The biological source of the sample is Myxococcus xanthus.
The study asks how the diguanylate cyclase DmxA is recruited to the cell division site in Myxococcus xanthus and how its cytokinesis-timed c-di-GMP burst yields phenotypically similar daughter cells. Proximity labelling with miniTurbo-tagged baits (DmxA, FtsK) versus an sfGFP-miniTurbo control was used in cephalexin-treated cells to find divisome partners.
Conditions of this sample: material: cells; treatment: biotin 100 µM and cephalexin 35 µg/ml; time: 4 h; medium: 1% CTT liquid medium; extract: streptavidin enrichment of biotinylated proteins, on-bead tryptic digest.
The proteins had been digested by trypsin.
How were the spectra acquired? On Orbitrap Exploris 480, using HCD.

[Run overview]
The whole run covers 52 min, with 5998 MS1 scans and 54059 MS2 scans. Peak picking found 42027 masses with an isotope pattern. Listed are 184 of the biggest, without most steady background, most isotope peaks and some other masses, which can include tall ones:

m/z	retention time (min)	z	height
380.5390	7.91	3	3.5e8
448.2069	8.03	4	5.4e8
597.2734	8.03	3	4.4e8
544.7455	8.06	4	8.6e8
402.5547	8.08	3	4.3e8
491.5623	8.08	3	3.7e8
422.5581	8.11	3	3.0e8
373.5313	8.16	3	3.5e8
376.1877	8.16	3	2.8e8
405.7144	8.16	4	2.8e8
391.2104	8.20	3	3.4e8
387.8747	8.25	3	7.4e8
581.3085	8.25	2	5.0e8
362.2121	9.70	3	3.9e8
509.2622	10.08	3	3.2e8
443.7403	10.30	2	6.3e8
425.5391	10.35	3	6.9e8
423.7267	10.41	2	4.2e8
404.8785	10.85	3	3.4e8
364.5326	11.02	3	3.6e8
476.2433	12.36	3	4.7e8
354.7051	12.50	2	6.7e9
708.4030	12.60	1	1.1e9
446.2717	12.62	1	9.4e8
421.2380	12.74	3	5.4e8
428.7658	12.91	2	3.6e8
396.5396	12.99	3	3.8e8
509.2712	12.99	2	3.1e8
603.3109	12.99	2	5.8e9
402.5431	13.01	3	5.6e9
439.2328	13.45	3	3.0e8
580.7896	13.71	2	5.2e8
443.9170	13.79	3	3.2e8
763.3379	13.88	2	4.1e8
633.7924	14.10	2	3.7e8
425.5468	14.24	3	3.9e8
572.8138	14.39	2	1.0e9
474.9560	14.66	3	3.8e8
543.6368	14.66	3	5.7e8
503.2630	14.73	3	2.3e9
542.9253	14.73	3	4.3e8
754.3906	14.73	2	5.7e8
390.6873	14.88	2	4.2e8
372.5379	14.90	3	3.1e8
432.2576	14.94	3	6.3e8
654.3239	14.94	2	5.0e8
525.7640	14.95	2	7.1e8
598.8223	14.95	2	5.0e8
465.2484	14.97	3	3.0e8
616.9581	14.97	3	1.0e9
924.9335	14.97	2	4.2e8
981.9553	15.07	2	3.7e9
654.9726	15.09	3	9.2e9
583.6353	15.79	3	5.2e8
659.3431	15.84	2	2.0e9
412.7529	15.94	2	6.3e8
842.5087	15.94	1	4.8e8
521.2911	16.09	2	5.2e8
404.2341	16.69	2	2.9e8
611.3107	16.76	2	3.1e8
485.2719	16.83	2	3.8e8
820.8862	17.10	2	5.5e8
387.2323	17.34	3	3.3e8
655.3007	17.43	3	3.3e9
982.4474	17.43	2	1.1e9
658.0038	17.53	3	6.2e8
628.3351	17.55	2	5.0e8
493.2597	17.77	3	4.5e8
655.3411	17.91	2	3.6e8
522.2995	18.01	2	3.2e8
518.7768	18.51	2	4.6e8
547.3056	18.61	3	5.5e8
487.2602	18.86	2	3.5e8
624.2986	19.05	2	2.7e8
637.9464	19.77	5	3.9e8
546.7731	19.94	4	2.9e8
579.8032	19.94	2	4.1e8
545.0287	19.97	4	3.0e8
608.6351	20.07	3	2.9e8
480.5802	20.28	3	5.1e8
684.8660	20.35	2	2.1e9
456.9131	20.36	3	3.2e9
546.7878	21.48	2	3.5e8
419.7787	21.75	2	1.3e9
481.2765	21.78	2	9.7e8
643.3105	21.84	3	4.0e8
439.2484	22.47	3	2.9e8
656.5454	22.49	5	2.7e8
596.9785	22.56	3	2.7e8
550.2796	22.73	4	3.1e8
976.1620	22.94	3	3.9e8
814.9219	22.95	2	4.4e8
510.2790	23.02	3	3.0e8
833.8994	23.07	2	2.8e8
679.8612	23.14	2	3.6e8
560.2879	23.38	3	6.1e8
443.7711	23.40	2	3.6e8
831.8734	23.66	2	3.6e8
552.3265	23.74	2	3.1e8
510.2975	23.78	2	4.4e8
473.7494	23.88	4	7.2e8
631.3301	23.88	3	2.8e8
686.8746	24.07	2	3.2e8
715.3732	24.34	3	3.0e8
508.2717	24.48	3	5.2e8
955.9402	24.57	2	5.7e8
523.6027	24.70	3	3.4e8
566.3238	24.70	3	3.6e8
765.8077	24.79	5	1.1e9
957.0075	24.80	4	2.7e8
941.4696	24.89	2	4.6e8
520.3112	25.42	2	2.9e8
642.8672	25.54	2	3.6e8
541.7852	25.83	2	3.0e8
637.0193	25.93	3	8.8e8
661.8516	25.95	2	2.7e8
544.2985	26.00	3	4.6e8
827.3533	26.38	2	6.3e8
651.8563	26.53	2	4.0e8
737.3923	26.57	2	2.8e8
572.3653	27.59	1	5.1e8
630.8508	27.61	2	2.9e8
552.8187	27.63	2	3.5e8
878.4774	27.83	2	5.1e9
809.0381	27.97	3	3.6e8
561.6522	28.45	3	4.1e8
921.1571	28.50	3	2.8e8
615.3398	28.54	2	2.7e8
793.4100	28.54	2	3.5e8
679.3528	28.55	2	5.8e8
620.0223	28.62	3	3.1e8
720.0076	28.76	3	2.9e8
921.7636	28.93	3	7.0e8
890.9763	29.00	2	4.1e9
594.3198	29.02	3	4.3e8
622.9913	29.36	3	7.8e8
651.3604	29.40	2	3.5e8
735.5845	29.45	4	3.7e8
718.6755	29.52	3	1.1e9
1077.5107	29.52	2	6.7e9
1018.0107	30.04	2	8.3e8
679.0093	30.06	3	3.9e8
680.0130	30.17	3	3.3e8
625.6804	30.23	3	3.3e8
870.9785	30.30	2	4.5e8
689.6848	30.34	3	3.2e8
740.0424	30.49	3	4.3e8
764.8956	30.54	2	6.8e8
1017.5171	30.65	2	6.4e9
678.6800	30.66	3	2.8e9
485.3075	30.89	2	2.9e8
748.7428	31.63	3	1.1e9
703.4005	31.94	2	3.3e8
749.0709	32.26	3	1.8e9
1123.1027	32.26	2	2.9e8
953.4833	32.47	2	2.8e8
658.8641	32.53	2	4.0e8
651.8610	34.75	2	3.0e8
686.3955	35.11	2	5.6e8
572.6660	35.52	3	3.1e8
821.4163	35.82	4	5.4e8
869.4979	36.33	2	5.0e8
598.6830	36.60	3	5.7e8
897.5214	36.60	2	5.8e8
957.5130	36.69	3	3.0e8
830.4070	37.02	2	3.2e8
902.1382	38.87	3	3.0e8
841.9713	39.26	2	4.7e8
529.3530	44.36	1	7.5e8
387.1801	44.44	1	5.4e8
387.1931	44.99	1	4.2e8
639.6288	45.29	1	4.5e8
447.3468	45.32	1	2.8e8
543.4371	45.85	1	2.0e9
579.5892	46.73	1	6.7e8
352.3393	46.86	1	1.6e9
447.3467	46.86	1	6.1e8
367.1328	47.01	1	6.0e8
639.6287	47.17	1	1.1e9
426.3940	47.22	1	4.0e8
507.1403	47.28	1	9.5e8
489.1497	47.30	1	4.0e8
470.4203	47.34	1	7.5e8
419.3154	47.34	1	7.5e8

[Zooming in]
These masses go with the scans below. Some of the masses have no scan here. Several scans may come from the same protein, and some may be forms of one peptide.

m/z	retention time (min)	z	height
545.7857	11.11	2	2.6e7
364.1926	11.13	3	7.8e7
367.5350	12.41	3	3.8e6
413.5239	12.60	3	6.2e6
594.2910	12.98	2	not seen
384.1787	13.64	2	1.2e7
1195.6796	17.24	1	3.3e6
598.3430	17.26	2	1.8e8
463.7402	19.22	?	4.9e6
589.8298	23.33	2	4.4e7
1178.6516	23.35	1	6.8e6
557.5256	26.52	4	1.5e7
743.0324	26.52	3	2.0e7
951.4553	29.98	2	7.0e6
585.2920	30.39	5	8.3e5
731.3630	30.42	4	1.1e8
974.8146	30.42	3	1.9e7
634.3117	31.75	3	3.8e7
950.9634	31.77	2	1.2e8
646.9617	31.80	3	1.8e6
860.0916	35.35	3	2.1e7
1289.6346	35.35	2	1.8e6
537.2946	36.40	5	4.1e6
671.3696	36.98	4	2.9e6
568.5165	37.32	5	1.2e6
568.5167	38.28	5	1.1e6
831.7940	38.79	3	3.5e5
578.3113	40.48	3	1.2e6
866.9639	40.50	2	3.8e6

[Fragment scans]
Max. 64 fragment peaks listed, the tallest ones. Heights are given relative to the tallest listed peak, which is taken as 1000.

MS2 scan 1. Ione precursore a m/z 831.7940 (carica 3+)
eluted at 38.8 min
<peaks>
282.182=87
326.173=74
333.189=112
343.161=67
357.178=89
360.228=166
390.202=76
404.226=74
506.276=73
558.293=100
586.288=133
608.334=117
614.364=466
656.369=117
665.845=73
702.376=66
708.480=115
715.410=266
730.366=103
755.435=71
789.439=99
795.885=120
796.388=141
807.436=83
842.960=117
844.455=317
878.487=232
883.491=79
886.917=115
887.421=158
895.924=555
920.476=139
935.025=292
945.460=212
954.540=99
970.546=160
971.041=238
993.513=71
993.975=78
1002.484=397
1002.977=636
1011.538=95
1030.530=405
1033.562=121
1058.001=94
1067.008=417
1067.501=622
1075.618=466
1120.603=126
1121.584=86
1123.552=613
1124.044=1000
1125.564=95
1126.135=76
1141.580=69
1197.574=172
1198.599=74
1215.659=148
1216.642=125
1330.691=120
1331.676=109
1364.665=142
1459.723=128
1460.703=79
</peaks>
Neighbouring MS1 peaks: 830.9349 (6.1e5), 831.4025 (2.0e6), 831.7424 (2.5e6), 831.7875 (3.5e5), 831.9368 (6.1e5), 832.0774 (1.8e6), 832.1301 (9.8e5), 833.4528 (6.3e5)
Peak identities: y6 656.369, y7 755.435, y9 883.491, y10 954.540, y15(2+) 807.436, y16(2+) 842.960, y17(2+) 878.487, y18(2+) 935.025, y19(2+) 970.546, y21(2+) 1075.618, y22(2+) 1126.135, b3-H2O 326.173, y19(2+) isotope 971.041
Putative IDs:
  ELTPLALAAFDRQIAGAVAEPALR | 90%
From: exoribonuclease II (MXAN_0024, Q1DGB6)
Apparently also in the isolation window: LAIDESLMAELESIK (2+, m/z 831.44): y7 789.439, y8 920.476, y9 1033.562, y10 1120.603, y12 1364.665

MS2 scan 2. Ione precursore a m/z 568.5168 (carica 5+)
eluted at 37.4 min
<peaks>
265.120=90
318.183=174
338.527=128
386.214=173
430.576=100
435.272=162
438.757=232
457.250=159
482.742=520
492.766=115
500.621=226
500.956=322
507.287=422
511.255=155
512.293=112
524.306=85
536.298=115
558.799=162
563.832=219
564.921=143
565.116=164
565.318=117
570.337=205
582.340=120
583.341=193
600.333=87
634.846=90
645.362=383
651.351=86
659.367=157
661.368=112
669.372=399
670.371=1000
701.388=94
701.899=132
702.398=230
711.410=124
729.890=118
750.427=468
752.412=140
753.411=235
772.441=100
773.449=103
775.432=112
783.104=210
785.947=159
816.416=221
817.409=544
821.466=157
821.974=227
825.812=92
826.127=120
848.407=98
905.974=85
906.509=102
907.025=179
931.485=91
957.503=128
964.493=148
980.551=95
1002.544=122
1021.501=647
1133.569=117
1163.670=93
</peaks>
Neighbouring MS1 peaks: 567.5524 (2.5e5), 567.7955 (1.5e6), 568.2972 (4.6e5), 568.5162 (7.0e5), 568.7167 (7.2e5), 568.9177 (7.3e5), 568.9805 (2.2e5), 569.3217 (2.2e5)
Peak identities: y7(2+) 438.757, y8(2+) 507.287, y8(3+) 338.527, y9(2+) 563.832, y10(2+) 645.362, y10(3+) 430.576, y11(2+) 701.899, y12(2+) 750.427, y12(3+) 500.621, y13(2+) 785.947, y13(3+) 524.306, y14(2+) 821.466, y16(2+) 906.509, y21(3+) 783.104, y22(3+) 825.812, b2 265.120, b12(2+) 634.846, b13(2+) 670.371, b15(2+) 775.432, b13-H2O(2+) 661.368, precursor-H2O(5+) 564.921, precursor-NH3(5+) 565.116, y12(3+) isotope 500.956, precursor-NH3(5+) isotope 565.318, y14(2+) isotope 821.974
Putative IDs:
  YTVKPGPHFGLAAPLYLHFTSPIRR | 99%
From: exoribonuclease II (MXAN_0024, Q1DGB6)
Apparently also in the isolation window: LGFM(+15.99)SFFIR (2+, m/z 567.29): b3 318.183, y3 435.272, y4 582.340, y5 669.372

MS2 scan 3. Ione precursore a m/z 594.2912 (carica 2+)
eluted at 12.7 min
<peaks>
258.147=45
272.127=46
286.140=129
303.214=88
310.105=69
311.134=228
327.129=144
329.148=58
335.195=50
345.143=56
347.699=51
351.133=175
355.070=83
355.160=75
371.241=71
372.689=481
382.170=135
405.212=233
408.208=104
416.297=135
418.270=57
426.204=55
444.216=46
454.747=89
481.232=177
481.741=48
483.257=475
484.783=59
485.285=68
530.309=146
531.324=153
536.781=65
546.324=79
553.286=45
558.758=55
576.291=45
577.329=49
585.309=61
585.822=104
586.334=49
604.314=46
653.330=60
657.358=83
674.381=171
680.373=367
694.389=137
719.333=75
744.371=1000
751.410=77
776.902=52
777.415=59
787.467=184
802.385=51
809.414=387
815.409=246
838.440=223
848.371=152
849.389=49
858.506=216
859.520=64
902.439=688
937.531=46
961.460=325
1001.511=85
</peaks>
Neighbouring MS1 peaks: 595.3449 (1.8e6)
Peak identities: y3 371.241, y6 744.371, y6(2+) 372.689, y7 815.409, y7(2+) 408.208, y8 902.439, y9 1001.511, b3 286.140, y4-NH3 483.257, y6-CH4SO 680.373, y7-CH4SO 751.410, y8-CH4SO 838.440, b4-H2O 355.160, b5-H2O 426.204, a3 258.147
Putative IDs:
  GEVSAPM(+15.99)EPVR | 99%
From: exoribonuclease II (MXAN_0024, Q1DGB6)

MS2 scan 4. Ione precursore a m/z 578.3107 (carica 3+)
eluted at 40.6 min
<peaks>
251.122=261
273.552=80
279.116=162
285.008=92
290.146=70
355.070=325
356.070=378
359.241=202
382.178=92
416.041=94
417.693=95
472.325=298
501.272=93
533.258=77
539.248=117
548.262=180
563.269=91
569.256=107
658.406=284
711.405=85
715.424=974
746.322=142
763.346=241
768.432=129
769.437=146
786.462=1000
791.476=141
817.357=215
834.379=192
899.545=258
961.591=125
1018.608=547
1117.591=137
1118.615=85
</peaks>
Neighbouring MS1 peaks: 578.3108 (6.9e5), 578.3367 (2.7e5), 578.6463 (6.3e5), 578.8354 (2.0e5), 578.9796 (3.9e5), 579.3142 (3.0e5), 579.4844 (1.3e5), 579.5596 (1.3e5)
Peak identities: y3 359.241, y4 472.325, y5 658.406, y6 715.424, y7 786.462, y8 899.545, b2 279.116, b7 763.346, b8 834.379, y7-NH3 769.437, b7-NH3 746.322, b8-NH3 817.357, a2 251.122
Putative IDs:
  FMVAANEAIAGWLLAR | 99%
From: exoribonuclease II (MXAN_0024, Q1DGB6)

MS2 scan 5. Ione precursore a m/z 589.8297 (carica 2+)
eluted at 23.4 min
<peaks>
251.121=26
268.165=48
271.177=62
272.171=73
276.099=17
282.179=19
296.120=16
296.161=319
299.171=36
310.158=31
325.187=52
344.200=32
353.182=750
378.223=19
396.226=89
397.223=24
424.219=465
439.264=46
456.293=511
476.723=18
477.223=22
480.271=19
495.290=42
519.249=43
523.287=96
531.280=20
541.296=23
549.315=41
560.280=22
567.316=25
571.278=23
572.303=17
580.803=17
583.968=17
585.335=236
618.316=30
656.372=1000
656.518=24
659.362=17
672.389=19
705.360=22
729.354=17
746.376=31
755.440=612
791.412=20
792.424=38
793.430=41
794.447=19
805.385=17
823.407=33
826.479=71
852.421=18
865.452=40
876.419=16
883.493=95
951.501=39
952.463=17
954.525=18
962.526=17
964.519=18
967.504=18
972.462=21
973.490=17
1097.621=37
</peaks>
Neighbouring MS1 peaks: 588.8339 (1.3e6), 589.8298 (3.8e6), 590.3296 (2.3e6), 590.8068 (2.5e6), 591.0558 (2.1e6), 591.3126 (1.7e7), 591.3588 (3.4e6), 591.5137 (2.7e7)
Against scan 1, the neutral mass is about 1314.72 Da lighter. Shared peaks include scan 1's y6, y7 and y9.
Peak identities: y4 456.293, y5 585.335, y6 656.372, y7 755.440, y7(2+) 378.223, y8 826.479, y9 883.493, b3 296.161, b4 353.182, b5 424.219, b6 523.287, y2-NH3 271.177, y4-NH3 439.264, b8-H2O 705.360, a3 268.165, a4 325.187, a5 396.226, a6 495.290, internal PAL 282.179, internal AGAV 299.171
Putative IDs:
  (-17.03)-QIAGAVAEPALR | 99%
From: exoribonuclease II (MXAN_0024, Q1DGB6)

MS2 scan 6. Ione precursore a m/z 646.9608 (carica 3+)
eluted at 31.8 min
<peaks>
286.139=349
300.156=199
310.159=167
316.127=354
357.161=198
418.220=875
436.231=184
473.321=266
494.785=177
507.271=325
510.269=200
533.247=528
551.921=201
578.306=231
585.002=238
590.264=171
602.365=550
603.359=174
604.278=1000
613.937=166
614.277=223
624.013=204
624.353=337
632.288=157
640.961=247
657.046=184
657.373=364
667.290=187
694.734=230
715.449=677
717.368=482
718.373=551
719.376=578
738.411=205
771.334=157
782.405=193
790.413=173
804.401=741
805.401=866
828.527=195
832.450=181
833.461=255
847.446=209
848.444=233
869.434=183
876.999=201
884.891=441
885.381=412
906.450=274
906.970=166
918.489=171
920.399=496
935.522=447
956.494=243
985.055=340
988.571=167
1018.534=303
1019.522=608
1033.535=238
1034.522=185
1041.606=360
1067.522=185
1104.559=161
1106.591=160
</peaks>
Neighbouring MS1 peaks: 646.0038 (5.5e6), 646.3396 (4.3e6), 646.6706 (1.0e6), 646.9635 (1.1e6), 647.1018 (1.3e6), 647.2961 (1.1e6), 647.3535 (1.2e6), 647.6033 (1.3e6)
Peak identities: y4 436.231, y5 507.271, y6 578.306, y8 782.405, y9 869.434, y16(3+) 551.921, y17(2+) 884.891, y17(3+) 590.264, y18(2+) 920.399, y18(3+) 613.937, b3 286.139, y4-H2O 418.220, precursor-H2O(3+) 640.961, y18(3+) isotope 614.277
Putative IDs:
  VADLNAFAETSGFAAGFGR plus a calcium ion in place of two protons (+37.947 Da), site not determined | 40%
From: exoribonuclease II (MXAN_0024, Q1DGB6), if the peptide is right

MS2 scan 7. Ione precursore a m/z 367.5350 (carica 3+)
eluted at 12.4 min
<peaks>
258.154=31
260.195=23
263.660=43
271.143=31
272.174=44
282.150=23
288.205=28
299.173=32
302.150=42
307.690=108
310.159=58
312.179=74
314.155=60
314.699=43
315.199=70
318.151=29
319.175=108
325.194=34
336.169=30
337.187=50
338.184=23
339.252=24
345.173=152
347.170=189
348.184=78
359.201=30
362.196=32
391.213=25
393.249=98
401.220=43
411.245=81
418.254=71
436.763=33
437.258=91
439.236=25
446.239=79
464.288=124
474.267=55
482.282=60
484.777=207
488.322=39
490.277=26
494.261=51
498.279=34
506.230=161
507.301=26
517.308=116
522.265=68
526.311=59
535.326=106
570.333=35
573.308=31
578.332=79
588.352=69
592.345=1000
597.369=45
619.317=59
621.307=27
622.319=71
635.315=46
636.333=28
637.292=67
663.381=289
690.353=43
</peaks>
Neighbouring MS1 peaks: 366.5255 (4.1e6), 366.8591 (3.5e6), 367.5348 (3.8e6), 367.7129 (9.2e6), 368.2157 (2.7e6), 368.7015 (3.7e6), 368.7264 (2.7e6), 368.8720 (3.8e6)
Peak identities: y2 312.179, y3 411.245, y4 482.282, b3 391.213, b4 506.230, b5 619.317, b5(2+) 310.159, b6 690.353, y5-NH3 578.332
Putative IDs:
  RYADLAVHR | 90%
From: exoribonuclease II (MXAN_0024, Q1DGB6)
Apparently also in the isolation window: AAGAAFVK (2+, m/z 367.71): y3 393.249, y4 464.288, y5 535.326, y6 592.345, y7 663.381

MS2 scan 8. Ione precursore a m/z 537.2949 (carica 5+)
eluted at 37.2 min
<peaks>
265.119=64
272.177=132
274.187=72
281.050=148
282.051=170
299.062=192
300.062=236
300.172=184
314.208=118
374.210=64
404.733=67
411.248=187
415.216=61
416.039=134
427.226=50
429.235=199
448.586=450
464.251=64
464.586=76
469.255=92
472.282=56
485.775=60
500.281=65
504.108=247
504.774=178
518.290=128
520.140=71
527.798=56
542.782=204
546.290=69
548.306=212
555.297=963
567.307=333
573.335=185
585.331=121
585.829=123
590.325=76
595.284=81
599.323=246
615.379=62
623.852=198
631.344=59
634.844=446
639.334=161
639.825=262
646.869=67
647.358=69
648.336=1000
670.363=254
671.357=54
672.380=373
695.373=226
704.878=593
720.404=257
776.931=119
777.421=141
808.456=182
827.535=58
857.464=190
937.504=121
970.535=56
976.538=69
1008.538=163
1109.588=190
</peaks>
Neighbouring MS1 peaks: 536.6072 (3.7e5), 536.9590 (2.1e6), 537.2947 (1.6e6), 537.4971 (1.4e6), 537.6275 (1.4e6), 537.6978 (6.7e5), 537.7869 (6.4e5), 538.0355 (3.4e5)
Compared with scan 2, this peptide measures about 156.11 Da lighter. Recurring here: scan 2's b2, b12(2+) and b13(2+). Shifted by that mass, divided by the ion's charge: scan 2's y8(2+) to 429.235 (y7(2+) here), y9(2+) to 485.775 (y8(2+) here), y10(2+) to 567.307 (y9(2+) here), y11(2+) to 623.852 (y10(2+) here), y12(2+) to 672.380 (y11(2+) here).
Peak identities: y4 472.282, y5 573.335, y6 720.404, y7 857.464, y7(2+) 429.235, y8 970.535, y8(2+) 485.775, y9(2+) 567.307, y10(2+) 623.852, y11(2+) 672.380, y11(3+) 448.586, y17(3+) 647.358, b2 265.119, b10(2+) 542.782, b11(2+) 599.323, b12(2+) 634.844, b13(2+) 670.363, b11-H2O(2+) 590.325, internal PLY 374.210
Putative IDs:
  YTVKPGPHFGLAAPLYLHFTSPIR | 99%
From: exoribonuclease II (MXAN_0024, Q1DGB6)
Apparently also in the isolation window: SLLWTAELFHHVR (3+, m/z 536.96): y2 274.187, b3 314.208, y3 411.248, y4 548.306, y5 695.373, y6 808.456, y7 937.504, y8 1008.538, y9 1109.588

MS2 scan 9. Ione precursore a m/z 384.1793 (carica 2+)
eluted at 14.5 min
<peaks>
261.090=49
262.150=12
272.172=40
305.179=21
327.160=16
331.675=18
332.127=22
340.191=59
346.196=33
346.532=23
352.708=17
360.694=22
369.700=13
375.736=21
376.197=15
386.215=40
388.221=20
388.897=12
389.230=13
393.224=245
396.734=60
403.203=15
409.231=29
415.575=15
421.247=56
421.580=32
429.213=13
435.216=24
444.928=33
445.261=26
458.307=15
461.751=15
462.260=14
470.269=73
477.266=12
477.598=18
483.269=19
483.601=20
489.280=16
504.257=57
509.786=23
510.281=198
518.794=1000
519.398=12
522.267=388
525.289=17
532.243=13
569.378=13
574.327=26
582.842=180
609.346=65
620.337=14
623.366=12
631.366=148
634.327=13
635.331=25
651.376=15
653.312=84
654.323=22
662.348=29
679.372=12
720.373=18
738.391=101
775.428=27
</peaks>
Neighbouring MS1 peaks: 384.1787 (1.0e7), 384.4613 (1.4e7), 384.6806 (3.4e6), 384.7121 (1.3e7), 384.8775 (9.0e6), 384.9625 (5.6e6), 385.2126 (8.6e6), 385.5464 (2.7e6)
Peak identities: y3 393.224, y4 522.267, y5 653.312, y5(2+) 327.160, y3-NH3 376.197, y4-H2O 504.257
Putative IDs:
  GGMEFAR | 85%
From: exoribonuclease II (MXAN_0024, Q1DGB6)
Apparently also in the isolation window: VIAMEVTHPR (3+, m/z 384.88): y2 272.172, y3 409.231, y4 510.281, y5 609.346, y6 738.391

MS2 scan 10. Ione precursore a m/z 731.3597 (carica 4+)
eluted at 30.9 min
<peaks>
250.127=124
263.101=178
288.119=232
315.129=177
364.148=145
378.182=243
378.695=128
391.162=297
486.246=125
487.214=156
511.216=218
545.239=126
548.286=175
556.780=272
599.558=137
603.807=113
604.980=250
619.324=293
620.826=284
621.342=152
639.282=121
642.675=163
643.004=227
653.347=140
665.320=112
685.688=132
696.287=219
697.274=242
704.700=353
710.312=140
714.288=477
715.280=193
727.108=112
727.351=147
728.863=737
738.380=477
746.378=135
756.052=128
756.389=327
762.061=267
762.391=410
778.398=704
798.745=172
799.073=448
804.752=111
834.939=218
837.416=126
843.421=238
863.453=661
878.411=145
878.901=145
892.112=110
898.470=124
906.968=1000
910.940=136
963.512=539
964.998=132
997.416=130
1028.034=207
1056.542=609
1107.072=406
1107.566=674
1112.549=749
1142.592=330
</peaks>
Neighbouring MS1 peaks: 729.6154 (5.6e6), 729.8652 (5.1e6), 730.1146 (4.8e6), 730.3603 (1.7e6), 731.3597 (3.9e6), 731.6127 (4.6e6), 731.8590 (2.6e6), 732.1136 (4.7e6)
Peak identities: y4 548.286, y5 619.324, y6 756.389, y6(2+) 378.695, y10 1112.549, y10(2+) 556.780, y11(2+) 620.826, y13(2+) 728.863, y13(3+) 486.246, y14(2+) 778.398, y15(2+) 834.939, y16(2+) 863.453, y17(2+) 906.968, y17(3+) 604.980, y18(2+) 963.512, y18(3+) 642.675, y19(2+) 1028.034, y19(3+) 685.688, y20(2+) 1056.542, y20(3+) 704.700, y21(2+) 1107.072, y21(3+) 738.380, y22(2+) 1142.592, y22(3+) 762.061, y23(3+) 804.752, y25(3+) 892.112, b4 511.216, b5 639.282, b6 710.312, b9 997.416, b3-H2O 378.182, precursor-NH3(4+) 727.108, internal FD 263.101, internal TGE 288.119, internal DQA 315.129, internal TFD 364.148, internal FDQ 391.162, y18(3+) isotope 643.004, y22(3+) isotope 762.391, y21(2+) isotope 1107.566
Putative IDs:
  FTFDQATGELSGLVSEKPTSAHAMIER | 99%
From: exoribonuclease II (MXAN_0024, Q1DGB6)

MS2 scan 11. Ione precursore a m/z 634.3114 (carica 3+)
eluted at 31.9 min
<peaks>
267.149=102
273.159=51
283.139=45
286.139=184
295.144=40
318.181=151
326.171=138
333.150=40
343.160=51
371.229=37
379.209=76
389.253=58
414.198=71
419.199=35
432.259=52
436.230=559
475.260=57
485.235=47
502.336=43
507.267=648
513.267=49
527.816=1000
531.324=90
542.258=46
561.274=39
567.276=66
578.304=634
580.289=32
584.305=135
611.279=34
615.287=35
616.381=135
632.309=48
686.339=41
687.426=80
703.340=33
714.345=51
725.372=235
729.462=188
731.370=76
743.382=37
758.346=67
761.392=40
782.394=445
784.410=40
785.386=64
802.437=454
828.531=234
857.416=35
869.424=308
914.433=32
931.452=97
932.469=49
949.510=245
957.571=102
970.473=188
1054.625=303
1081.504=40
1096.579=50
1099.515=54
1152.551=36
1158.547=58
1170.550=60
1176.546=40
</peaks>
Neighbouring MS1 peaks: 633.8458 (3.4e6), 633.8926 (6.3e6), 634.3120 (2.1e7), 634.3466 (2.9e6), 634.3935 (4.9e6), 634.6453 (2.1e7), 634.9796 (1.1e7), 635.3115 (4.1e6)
Peak identities: y3 379.209, y4 436.230, y5 507.267, y6 578.304, y7 725.372, y8 782.394, y9 869.424, y10 970.473, y11 1099.515, y12 1170.550, b3 286.139, b5 513.267, b6 584.305, b7 731.370, b9 931.452, b12 1176.546, y4-NH3 419.199, y6-NH3 561.274, y11-H2O 1081.504, y12-H2O 1152.551, b6-NH3 567.276, b7-NH3 714.345, b8-NH3 785.386, b9-NH3 914.433, b12-H2O 1158.547, internal DLN 343.160, internal ADLN 414.198
Putative IDs:
  VADLNAFAETSGFAAGFGR | 99%
From: exoribonuclease II (MXAN_0024, Q1DGB6)
Apparently also in the isolation window: LVPEVLNITLR (2+, m/z 633.89): y3 389.253, y4 502.336, y5 616.381, y6 729.462, y7 828.531, y8 957.571, y9 1054.625

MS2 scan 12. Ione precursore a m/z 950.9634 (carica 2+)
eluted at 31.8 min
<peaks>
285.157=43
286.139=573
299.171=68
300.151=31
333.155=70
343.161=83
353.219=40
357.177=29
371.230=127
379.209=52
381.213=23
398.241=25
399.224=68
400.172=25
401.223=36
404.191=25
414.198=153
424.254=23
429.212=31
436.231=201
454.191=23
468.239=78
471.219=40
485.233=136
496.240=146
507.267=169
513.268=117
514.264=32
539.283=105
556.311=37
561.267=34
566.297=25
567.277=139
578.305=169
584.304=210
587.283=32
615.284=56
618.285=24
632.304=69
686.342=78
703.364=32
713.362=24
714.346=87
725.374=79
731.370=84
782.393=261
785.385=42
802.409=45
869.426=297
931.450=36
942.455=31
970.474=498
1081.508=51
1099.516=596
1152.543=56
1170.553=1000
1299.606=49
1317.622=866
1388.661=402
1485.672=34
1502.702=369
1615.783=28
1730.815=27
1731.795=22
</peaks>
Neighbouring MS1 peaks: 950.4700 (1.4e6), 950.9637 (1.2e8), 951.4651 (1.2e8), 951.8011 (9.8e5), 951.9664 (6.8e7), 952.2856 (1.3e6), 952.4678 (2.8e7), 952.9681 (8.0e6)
Same neutral mass as scan 11, at another charge and at about the same time. Shared peaks include that scan's y5, y6, y7, y8, y9, y10, y11 and y12.
Peak identities: y3 379.209, y4 436.231, y5 507.267, y6 578.305, y7 725.374, y8 782.393, y9 869.426, y10 970.474, y11 1099.516, y12 1170.553, y13 1317.622, y14 1388.661, y15 1502.702, y16 1615.783, y17 1730.815, b3 286.139, b4 399.224, b5 513.268, b6 584.304, b7 731.370, b8 802.409, b9 931.450, y11-H2O 1081.508, y12-H2O 1152.543, y13-H2O 1299.606, y15-NH3 1485.672, b4-H2O 381.213, b5-NH3 496.240, b6-H2O 566.297, b6-NH3 567.277, b7-H2O 713.362, b7-NH3 714.346, b8-NH3 785.385, a4 371.230, a6 556.311, precursor-NH3(2+) 942.455, internal LNA 299.171, internal NAF 333.155, internal DLN 343.161, internal NAFA 404.191, internal ADLN 414.198
Putative IDs:
  VADLNAFAETSGFAAGFGR | 99%
From: exoribonuclease II (MXAN_0024, Q1DGB6)

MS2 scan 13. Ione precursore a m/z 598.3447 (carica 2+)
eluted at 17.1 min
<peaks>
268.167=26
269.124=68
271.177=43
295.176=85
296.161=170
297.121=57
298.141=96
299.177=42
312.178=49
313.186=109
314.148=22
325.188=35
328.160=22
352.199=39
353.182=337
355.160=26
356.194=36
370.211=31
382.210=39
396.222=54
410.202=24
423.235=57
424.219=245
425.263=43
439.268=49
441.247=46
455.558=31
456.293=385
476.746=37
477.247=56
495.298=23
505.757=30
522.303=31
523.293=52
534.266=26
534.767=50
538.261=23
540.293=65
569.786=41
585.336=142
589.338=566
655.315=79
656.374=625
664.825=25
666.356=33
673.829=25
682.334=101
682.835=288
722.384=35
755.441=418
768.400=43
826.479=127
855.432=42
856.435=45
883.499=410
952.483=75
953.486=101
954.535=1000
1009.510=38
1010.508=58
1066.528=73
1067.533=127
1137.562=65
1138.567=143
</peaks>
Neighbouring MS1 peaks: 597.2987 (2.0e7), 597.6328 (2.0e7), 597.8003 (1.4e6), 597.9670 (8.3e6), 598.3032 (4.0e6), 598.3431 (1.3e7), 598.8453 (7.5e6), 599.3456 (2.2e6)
Relative to scan 5, the neutral mass is about 17.03 Da heavier. Recurring here: scan 5's y4, y5, y6, y7, y8 and y9. Moved by the same mass: that scan's b3 to 313.186, b4 to 370.211, b5 to 441.247.
Peak identities: y4 456.293, y5 585.336, y6 656.374, y7 755.441, y8 826.479, y9 883.499, y10 954.535, b3 313.186, b4 370.211, b5 441.247, y2-NH3 271.177, y4-NH3 439.268, b3-H2O 295.176, b3-NH3 296.161, b4-H2O 352.199, b4-NH3 353.182, b5-H2O 423.235, b5-NH3 424.219, b6-H2O 522.303, b6-NH3 523.293, b8-H2O 722.384, precursor-H2O(2+) 589.338, internal AEP 298.141
Putative IDs:
  QIAGAVAEPALR | 99%
From: exoribonuclease II (MXAN_0024, Q1DGB6)
Apparently also in the isolation window: LANGAPEAGGPSLDDIHR (3+, m/z 597.30): y2 312.178, b4 356.194, y3 425.263, y5 655.315, y6 768.400, y7 855.432, y8 952.483, y9 1009.510, y10 1066.528, y11 1137.562

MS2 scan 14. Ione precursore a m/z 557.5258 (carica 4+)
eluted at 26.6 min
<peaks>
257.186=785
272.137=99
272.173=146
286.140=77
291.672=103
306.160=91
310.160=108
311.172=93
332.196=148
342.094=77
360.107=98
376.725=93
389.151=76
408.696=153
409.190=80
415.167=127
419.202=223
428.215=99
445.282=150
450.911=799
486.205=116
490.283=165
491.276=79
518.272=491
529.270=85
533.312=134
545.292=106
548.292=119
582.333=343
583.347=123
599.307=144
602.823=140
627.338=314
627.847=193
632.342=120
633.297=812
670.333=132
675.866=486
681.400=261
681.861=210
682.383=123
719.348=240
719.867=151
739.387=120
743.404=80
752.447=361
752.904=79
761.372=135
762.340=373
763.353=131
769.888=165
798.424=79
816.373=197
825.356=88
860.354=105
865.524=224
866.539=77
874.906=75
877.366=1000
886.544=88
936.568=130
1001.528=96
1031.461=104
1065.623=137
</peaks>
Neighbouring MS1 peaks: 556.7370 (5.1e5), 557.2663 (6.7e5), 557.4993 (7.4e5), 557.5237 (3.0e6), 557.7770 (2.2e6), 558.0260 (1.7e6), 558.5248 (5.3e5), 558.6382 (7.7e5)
Peak identities: y3 332.196, y4 445.282, y5 582.333, y5(2+) 291.672, y6 681.400, y7 752.447, y7(2+) 376.725, y8 865.524, y9 936.568, y10 1065.623, y10(2+) 533.312, y12(2+) 627.338, y13(2+) 675.866, y13(3+) 450.911, b2 272.137, b3 419.202, b4 518.272, b5 633.297, b6 762.340, b7 877.366, b9 1031.461, b7-NH3 860.354, internal DED-H2O 342.094, internal DED 360.107, internal GMEA 389.151, internal PGME 415.167, internal PGMEA 486.205
Putative IDs:
  RDFVDEDPGMEALAVHINAK | 99%
From: exoribonuclease II (MXAN_0024, Q1DGB6)

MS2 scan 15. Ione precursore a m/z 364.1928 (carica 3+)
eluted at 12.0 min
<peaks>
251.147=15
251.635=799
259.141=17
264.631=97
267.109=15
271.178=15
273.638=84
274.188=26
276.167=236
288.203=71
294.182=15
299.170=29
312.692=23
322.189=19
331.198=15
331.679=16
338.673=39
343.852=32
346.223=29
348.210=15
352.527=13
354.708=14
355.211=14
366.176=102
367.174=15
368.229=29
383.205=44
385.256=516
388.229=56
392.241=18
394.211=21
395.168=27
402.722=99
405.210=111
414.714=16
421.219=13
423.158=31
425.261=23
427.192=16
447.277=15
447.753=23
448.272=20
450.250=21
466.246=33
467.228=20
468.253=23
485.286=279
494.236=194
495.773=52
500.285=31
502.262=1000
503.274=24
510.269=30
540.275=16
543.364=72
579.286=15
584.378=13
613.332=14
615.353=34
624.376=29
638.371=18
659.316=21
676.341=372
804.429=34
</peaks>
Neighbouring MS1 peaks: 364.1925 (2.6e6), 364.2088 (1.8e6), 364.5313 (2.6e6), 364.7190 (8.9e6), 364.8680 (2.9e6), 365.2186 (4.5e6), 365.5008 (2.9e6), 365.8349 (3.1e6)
Peak identities: y2 288.203, y3 385.256, y4 500.285, y5(2+) 299.170, b3 366.176, b4 494.236, y2-NH3 271.178, y3-NH3 368.229
Putative IDs:
  VHEQPDPLR | 99%
From: exoribonuclease II (MXAN_0024, Q1DGB6)

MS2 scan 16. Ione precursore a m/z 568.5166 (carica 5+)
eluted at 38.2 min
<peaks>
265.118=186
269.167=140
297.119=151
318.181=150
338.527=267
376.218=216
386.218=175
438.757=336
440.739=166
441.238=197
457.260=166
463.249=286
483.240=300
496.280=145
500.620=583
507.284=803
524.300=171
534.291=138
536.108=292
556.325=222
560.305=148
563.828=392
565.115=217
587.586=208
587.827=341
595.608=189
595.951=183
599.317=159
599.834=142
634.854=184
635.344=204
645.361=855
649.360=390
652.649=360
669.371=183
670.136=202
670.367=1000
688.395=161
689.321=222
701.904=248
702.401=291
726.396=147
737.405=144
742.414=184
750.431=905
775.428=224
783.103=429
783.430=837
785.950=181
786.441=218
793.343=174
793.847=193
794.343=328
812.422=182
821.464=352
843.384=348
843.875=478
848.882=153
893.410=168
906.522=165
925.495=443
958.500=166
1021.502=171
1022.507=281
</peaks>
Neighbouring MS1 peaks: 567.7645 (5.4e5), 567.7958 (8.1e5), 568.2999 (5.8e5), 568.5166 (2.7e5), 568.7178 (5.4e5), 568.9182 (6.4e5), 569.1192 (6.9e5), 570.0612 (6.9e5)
The same precursor as scan 2. Shared peaks include scan 2's y11(2+), y12(2+), y12(3+), y13(2+), y13(3+), y14(2+), y16(2+) and y21(3+).
Peak identities: y7(2+) 438.757, y8(2+) 507.284, y8(3+) 338.527, y9(2+) 563.828, y9(3+) 376.218, y10(2+) 645.361, y11(2+) 701.904, y12(2+) 750.431, y12(3+) 500.620, y13(2+) 785.950, y13(3+) 524.300, y14(2+) 821.464, y16(2+) 906.522, y21(3+) 783.103, b2 265.118, b8(2+) 440.739, b11(2+) 599.317, b12(2+) 634.854, b13(2+) 670.367, b15(2+) 775.428, b7-NH3 726.396, precursor-NH3(5+) 565.115, internal FGL 318.181, y11(2+) isotope 702.401
Putative IDs:
  YTVKPGPHFGLAAPLYLHFTSPIRR | 99%
From: exoribonuclease II (MXAN_0024, Q1DGB6)

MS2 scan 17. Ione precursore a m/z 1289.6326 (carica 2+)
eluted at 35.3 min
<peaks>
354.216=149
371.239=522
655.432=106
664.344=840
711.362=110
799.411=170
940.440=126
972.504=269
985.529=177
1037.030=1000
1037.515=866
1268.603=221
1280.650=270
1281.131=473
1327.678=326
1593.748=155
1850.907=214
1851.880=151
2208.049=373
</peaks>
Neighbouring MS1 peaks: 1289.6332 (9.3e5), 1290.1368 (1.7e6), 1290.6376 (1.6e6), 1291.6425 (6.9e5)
Peak identities: y3 371.239, y7 799.411, y9 985.529, y12 1327.678, y12(2+) 664.344, y18(2+) 972.504, y19(2+) 1037.030, b14 1593.748, b17 1850.907, b20 2208.049, y3-NH3 354.216, y6-NH3 711.362, precursor-H2O(2+) 1280.650, precursor-NH3(2+) 1281.131
Putative IDs:
  LNYDEVAAFLDRGEVSAPMEPVR | 90%
From: exoribonuclease II (MXAN_0024, Q1DGB6)

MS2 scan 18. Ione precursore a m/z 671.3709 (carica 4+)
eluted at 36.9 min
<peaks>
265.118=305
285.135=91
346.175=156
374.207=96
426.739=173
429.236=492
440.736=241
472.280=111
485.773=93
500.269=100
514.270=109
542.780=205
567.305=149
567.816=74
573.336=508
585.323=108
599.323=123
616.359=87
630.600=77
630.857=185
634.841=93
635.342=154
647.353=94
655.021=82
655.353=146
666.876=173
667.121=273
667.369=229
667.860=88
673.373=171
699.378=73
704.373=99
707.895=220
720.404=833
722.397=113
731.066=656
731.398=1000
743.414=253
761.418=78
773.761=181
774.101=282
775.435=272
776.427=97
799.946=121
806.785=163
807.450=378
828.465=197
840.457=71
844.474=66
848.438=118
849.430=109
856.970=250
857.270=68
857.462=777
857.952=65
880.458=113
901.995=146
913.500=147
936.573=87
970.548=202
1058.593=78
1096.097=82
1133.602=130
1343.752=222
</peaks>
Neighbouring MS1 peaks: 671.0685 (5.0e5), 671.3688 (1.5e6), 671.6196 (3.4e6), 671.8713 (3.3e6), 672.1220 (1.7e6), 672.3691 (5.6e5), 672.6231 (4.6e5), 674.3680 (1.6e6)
Same neutral mass as scan 8, in a different charge state and at about the same time. Shared peaks include scan 8's y5, y6, y7, y7(2+), y8, y8(2+), y9(2+) and y17(3+).
Peak identities: y4 472.280, y5 573.336, y6 720.404, y7 857.462, y7(2+) 429.236, y8 970.548, y8(2+) 485.773, y9 1133.602, y9(2+) 567.305, y11 1343.752, y12(2+) 707.895, y14(2+) 799.946, y15(2+) 828.465, y16(2+) 901.995, y17(3+) 647.353, y20(2+) 1096.097, y20(3+) 731.066, y21(3+) 773.761, y22(3+) 806.785, y23(3+) 840.457, y23(4+) 630.600, b2 265.118, b7 743.414, b8 880.458, b8(2+) 440.736, b9(2+) 514.270, b10(2+) 542.780, b11(2+) 599.323, b12(2+) 634.841, b15(2+) 775.435, b16(2+) 856.970, b17(2+) 913.500, b18(3+) 655.021, y12-NH3(2+) 699.378, b3-H2O 346.175, b16-NH3(2+) 848.438, precursor-H2O(4+) 666.876, precursor-NH3(4+) 667.121, internal HF 285.135, internal PLY 374.207, b18(3+) isotope 655.353, precursor-NH3(4+) isotope 667.369, y20(3+) isotope 731.398, y21(3+) isotope 774.101
Putative IDs:
  YTVKPGPHFGLAAPLYLHFTSPIR | 99%
From: exoribonuclease II (MXAN_0024, Q1DGB6)

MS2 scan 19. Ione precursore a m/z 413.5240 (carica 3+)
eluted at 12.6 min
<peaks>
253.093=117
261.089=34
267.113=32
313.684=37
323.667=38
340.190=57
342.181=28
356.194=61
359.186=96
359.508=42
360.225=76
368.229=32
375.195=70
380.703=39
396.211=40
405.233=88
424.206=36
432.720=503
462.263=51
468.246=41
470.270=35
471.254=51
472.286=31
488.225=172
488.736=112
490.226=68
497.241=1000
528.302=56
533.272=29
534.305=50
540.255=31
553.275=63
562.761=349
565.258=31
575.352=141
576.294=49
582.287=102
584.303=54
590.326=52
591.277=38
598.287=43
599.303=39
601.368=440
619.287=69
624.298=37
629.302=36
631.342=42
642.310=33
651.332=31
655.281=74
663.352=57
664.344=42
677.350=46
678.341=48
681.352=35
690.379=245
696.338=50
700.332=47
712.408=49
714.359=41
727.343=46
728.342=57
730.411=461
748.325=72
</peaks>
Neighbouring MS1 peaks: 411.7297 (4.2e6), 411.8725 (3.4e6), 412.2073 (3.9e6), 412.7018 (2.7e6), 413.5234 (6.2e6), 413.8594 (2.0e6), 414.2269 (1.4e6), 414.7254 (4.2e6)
Peak identities: y3 375.195, y4 490.226, y5(2+) 323.667, y6(2+) 359.186, y7(2+) 432.720, y8(2+) 497.241, y9(2+) 562.761, y10(2+) 591.277, y5-NH3 629.302, y6-NH3 700.332, y7-NH3(2+) 424.206
Putative IDs:
  GGMEFARDEAR | 99%
From: exoribonuclease II (MXAN_0024, Q1DGB6)

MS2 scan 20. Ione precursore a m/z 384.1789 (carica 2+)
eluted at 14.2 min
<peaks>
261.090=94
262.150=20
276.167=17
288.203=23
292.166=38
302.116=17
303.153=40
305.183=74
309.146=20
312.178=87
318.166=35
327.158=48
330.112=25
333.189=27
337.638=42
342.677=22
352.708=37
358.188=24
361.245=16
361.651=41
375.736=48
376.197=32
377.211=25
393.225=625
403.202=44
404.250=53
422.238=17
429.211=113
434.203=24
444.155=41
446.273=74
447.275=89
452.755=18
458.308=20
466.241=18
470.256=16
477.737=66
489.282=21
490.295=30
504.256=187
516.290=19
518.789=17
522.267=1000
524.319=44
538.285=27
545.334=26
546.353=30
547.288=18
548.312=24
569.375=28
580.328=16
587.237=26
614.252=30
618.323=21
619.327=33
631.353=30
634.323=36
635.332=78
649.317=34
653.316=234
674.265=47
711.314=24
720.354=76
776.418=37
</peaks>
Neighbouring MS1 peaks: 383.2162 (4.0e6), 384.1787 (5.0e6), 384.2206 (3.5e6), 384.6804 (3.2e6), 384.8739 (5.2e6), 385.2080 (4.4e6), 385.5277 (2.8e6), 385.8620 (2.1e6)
Same precursor as scan 9 and at about the same time. Shared peaks include scan 9's y3, y4, y5 and y5(2+).
Peak identities: y3 393.225, y4 522.267, y5 653.316, y5(2+) 327.158, y3-NH3 376.197, y4-H2O 504.256, internal ME 261.090
Putative IDs:
  GGMEFAR | 85%
From: exoribonuclease II (MXAN_0024, Q1DGB6)
Apparently also in the isolation window: VFKGDSLVASK (3+, m/z 384.22): y3 305.183, y4 404.250, b5 547.288, b6 634.323, y8 776.418

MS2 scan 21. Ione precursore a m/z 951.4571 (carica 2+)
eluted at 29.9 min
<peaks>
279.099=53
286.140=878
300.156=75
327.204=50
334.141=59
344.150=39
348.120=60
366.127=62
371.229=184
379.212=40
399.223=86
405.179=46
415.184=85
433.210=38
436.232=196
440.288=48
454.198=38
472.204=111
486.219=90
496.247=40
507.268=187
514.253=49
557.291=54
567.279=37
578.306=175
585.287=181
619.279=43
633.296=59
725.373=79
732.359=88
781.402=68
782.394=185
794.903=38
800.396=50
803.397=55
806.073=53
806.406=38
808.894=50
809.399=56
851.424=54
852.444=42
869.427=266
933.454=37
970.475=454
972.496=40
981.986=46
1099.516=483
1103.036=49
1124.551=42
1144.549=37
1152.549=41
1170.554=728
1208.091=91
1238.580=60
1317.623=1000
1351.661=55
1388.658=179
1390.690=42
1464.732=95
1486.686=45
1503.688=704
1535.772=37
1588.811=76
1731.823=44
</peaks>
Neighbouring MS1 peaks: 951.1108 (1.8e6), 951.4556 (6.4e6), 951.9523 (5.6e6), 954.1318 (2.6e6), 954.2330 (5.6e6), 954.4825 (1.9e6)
Against scan 11, this peptide measures about 0.99 Da heavier. The peaks in common include scan 11's y5, y6, y7, y8, y9, y10, y11 and y12. Shifted by that mass: scan 11's b5 to 514.253, b6 to 585.287, b7 to 732.359.
Peak identities: y3 379.212, y4 436.232, y5 507.268, y6 578.306, y7 725.373, y8 782.394, y9 869.427, y10 970.475, y11 1099.516, y12 1170.554, y13 1317.623, y14 1388.658, y15 1503.688, y16(2+) 808.894, b3 286.140, b4 399.223, b5 514.253, b6 585.287, b7 732.359, b8 803.397, y9-H2O 851.424, y12-H2O 1152.549, b5-H2O 496.247, b6-H2O 567.279, a4 371.229, a6 557.291, internal ADL 300.156, internal N(+0.98)AF 334.141, internal N(+0.98)AFA 405.179, internal ADLN(+0.98) 415.184, y16(2+) isotope 809.399
Putative IDs:
  VADLN(+0.98)AFAETSGFAAGFGR | 99%
From: exoribonuclease II (MXAN_0024, Q1DGB6)

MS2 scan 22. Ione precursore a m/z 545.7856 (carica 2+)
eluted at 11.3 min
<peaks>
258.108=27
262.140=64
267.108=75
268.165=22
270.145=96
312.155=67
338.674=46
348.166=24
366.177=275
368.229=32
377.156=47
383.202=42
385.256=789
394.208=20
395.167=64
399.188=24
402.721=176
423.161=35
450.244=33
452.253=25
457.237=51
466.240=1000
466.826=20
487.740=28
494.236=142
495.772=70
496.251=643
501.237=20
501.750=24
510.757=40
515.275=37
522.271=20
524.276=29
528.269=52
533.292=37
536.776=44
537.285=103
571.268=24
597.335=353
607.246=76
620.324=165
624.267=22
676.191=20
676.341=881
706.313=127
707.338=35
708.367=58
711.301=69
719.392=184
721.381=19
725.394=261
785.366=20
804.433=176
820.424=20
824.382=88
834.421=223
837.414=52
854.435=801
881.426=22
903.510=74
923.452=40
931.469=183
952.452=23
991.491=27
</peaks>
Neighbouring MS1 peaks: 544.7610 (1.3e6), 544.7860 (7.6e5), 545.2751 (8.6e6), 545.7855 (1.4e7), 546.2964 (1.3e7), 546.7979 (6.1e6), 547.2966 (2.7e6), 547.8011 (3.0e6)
The same neutral mass as scan 15, at another charge. Recurring here: that scan's b3, b4 and y3.
Peak identities: y3 385.256, y5 597.335, y6 725.394, y7 854.435, y8 991.491, y8(2+) 496.251, b3 366.177, b4 494.236, b6 706.313, y3-NH3 368.229, y6-NH3 708.367, y7-NH3 837.414, y8-NH3(2+) 487.740, b3-H2O 348.166, a4 466.240, precursor-H2O(2+) 536.776, internal EQ 258.108, internal HE 267.108, internal HEQ-H2O 377.156, internal HEQ 395.167
Putative IDs:
  VHEQPDPLR | 99%
From: exoribonuclease II (MXAN_0024, Q1DGB6)
Apparently also in the isolation window: TSVKPEQFR (2+, m/z 546.30): y3 450.244, y5 676.341, y6 804.433, y7 903.510

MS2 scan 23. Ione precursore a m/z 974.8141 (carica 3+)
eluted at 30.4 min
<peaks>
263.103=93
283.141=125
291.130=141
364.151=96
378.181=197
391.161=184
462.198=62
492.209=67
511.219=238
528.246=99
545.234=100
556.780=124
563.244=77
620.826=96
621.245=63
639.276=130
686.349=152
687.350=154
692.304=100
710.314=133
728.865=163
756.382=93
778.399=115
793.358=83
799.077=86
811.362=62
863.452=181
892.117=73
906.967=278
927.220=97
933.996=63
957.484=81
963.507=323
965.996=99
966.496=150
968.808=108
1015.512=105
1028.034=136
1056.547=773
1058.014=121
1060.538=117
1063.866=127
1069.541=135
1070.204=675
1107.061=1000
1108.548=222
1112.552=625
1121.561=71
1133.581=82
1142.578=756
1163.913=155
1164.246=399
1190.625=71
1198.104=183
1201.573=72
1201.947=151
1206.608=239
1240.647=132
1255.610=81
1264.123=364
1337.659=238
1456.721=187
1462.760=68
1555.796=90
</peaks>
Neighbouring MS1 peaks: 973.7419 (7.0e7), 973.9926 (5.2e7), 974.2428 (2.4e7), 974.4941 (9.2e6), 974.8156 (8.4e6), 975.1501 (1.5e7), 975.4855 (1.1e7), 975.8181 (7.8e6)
The same neutral mass as scan 10, at another charge. Recurring here: scan 10's y14(2+), y16(2+), y17(2+), y18(2+), y19(2+), y20(2+), y21(2+) and y22(2+).
Peak identities: y6 756.382, y10 1112.552, y10(2+) 556.780, y11 1240.647, y11(2+) 620.826, y13 1456.721, y13(2+) 728.865, y14 1555.796, y14(2+) 778.399, y16(2+) 863.452, y17(2+) 906.967, y18(2+) 963.507, y19(2+) 1028.034, y20(2+) 1056.547, y21(2+) 1107.061, y22(2+) 1142.578, y23(2+) 1206.608, y24(2+) 1264.123, y25(2+) 1337.659, b4 511.219, b5 639.276, b6 710.314, b7 811.362, y22-H2O(2+) 1133.581, y23-NH3(2+) 1198.104, y24-NH3(2+) 1255.610, b3-H2O 378.181, b6-H2O 692.304, b7-H2O 793.358, precursor-H2O(3+) 968.808, internal FD 263.103, internal TFD 364.151, internal FDQ 391.161, internal FDQA 462.198, internal TFDQ 492.209
Putative IDs:
  FTFDQATGELSGLVSEKPTSAHAMIER | 99%
From: exoribonuclease II (MXAN_0024, Q1DGB6)

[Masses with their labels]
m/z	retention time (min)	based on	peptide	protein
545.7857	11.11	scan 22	VHEQPDPLR	exoribonuclease II (Q1DGB6)
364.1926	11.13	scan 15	VHEQPDPLR	exoribonuclease II (Q1DGB6)
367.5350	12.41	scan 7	RYADLAVHR	exoribonuclease II (Q1DGB6)
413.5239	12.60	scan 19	GGMEFARDEAR	exoribonuclease II (Q1DGB6)
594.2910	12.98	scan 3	GEVSAPM(+15.99)EPVR	exoribonuclease II (Q1DGB6)
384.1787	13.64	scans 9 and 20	GGMEFAR	exoribonuclease II (Q1DGB6)
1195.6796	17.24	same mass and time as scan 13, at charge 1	QIAGAVAEPALR	exoribonuclease II (Q1DGB6)
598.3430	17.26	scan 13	QIAGAVAEPALR	exoribonuclease II (Q1DGB6)
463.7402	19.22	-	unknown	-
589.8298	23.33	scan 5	(-17.03)-QIAGAVAEPALR	exoribonuclease II (Q1DGB6)
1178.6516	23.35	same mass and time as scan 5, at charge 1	(-17.03)-QIAGAVAEPALR	exoribonuclease II (Q1DGB6)
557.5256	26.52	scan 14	RDFVDEDPGMEALAVHINAK	exoribonuclease II (Q1DGB6)
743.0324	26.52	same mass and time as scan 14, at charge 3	RDFVDEDPGMEALAVHINAK	exoribonuclease II (Q1DGB6)
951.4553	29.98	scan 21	VADLN(+0.98)AFAETSGFAAGFGR	exoribonuclease II (Q1DGB6)
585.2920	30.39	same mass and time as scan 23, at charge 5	FTFDQATGELSGLVSEKPTSAHAMIER	exoribonuclease II (Q1DGB6)
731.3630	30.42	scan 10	FTFDQATGELSGLVSEKPTSAHAMIER	exoribonuclease II (Q1DGB6)
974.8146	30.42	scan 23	FTFDQATGELSGLVSEKPTSAHAMIER	exoribonuclease II (Q1DGB6)
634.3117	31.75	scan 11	VADLNAFAETSGFAAGFGR	exoribonuclease II (Q1DGB6)
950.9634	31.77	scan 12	VADLNAFAETSGFAAGFGR	exoribonuclease II (Q1DGB6)
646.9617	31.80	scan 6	VADLNAFAETSGFAAGFGR with a calcium ion in place of two protons (+37.947 Da) (unlocalised) (only a guess)	exoribonuclease II (Q1DGB6), if the peptide is right
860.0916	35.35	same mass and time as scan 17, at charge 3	LNYDEVAAFLDRGEVSAPMEPVR	exoribonuclease II (Q1DGB6)
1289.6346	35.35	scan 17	LNYDEVAAFLDRGEVSAPMEPVR	exoribonuclease II (Q1DGB6)
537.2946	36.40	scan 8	YTVKPGPHFGLAAPLYLHFTSPIR	exoribonuclease II (Q1DGB6)
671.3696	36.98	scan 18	YTVKPGPHFGLAAPLYLHFTSPIR	exoribonuclease II (Q1DGB6)
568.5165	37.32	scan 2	YTVKPGPHFGLAAPLYLHFTSPIRR	exoribonuclease II (Q1DGB6)
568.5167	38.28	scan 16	YTVKPGPHFGLAAPLYLHFTSPIRR	exoribonuclease II (Q1DGB6)
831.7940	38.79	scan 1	ELTPLALAAFDRQIAGAVAEPALR	exoribonuclease II (Q1DGB6)
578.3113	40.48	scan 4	FMVAANEAIAGWLLAR	exoribonuclease II (Q1DGB6)
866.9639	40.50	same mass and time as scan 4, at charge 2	FMVAANEAIAGWLLAR	exoribonuclease II (Q1DGB6)

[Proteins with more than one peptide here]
- Scans 1, 2, 3, 4, 5, 7, 8, 9, 10, 11, 12, 13, 14, 15, 16, 17, 18, 19, 20, 21, 22 and 23: 14 peptides of exoribonuclease II (MXAN_0024, Q1DGB6). These scans cover residues 298-320, 341-394, 402-453, 465-497 and 507-526 of its 631 residues. Scan 6 may belong here too.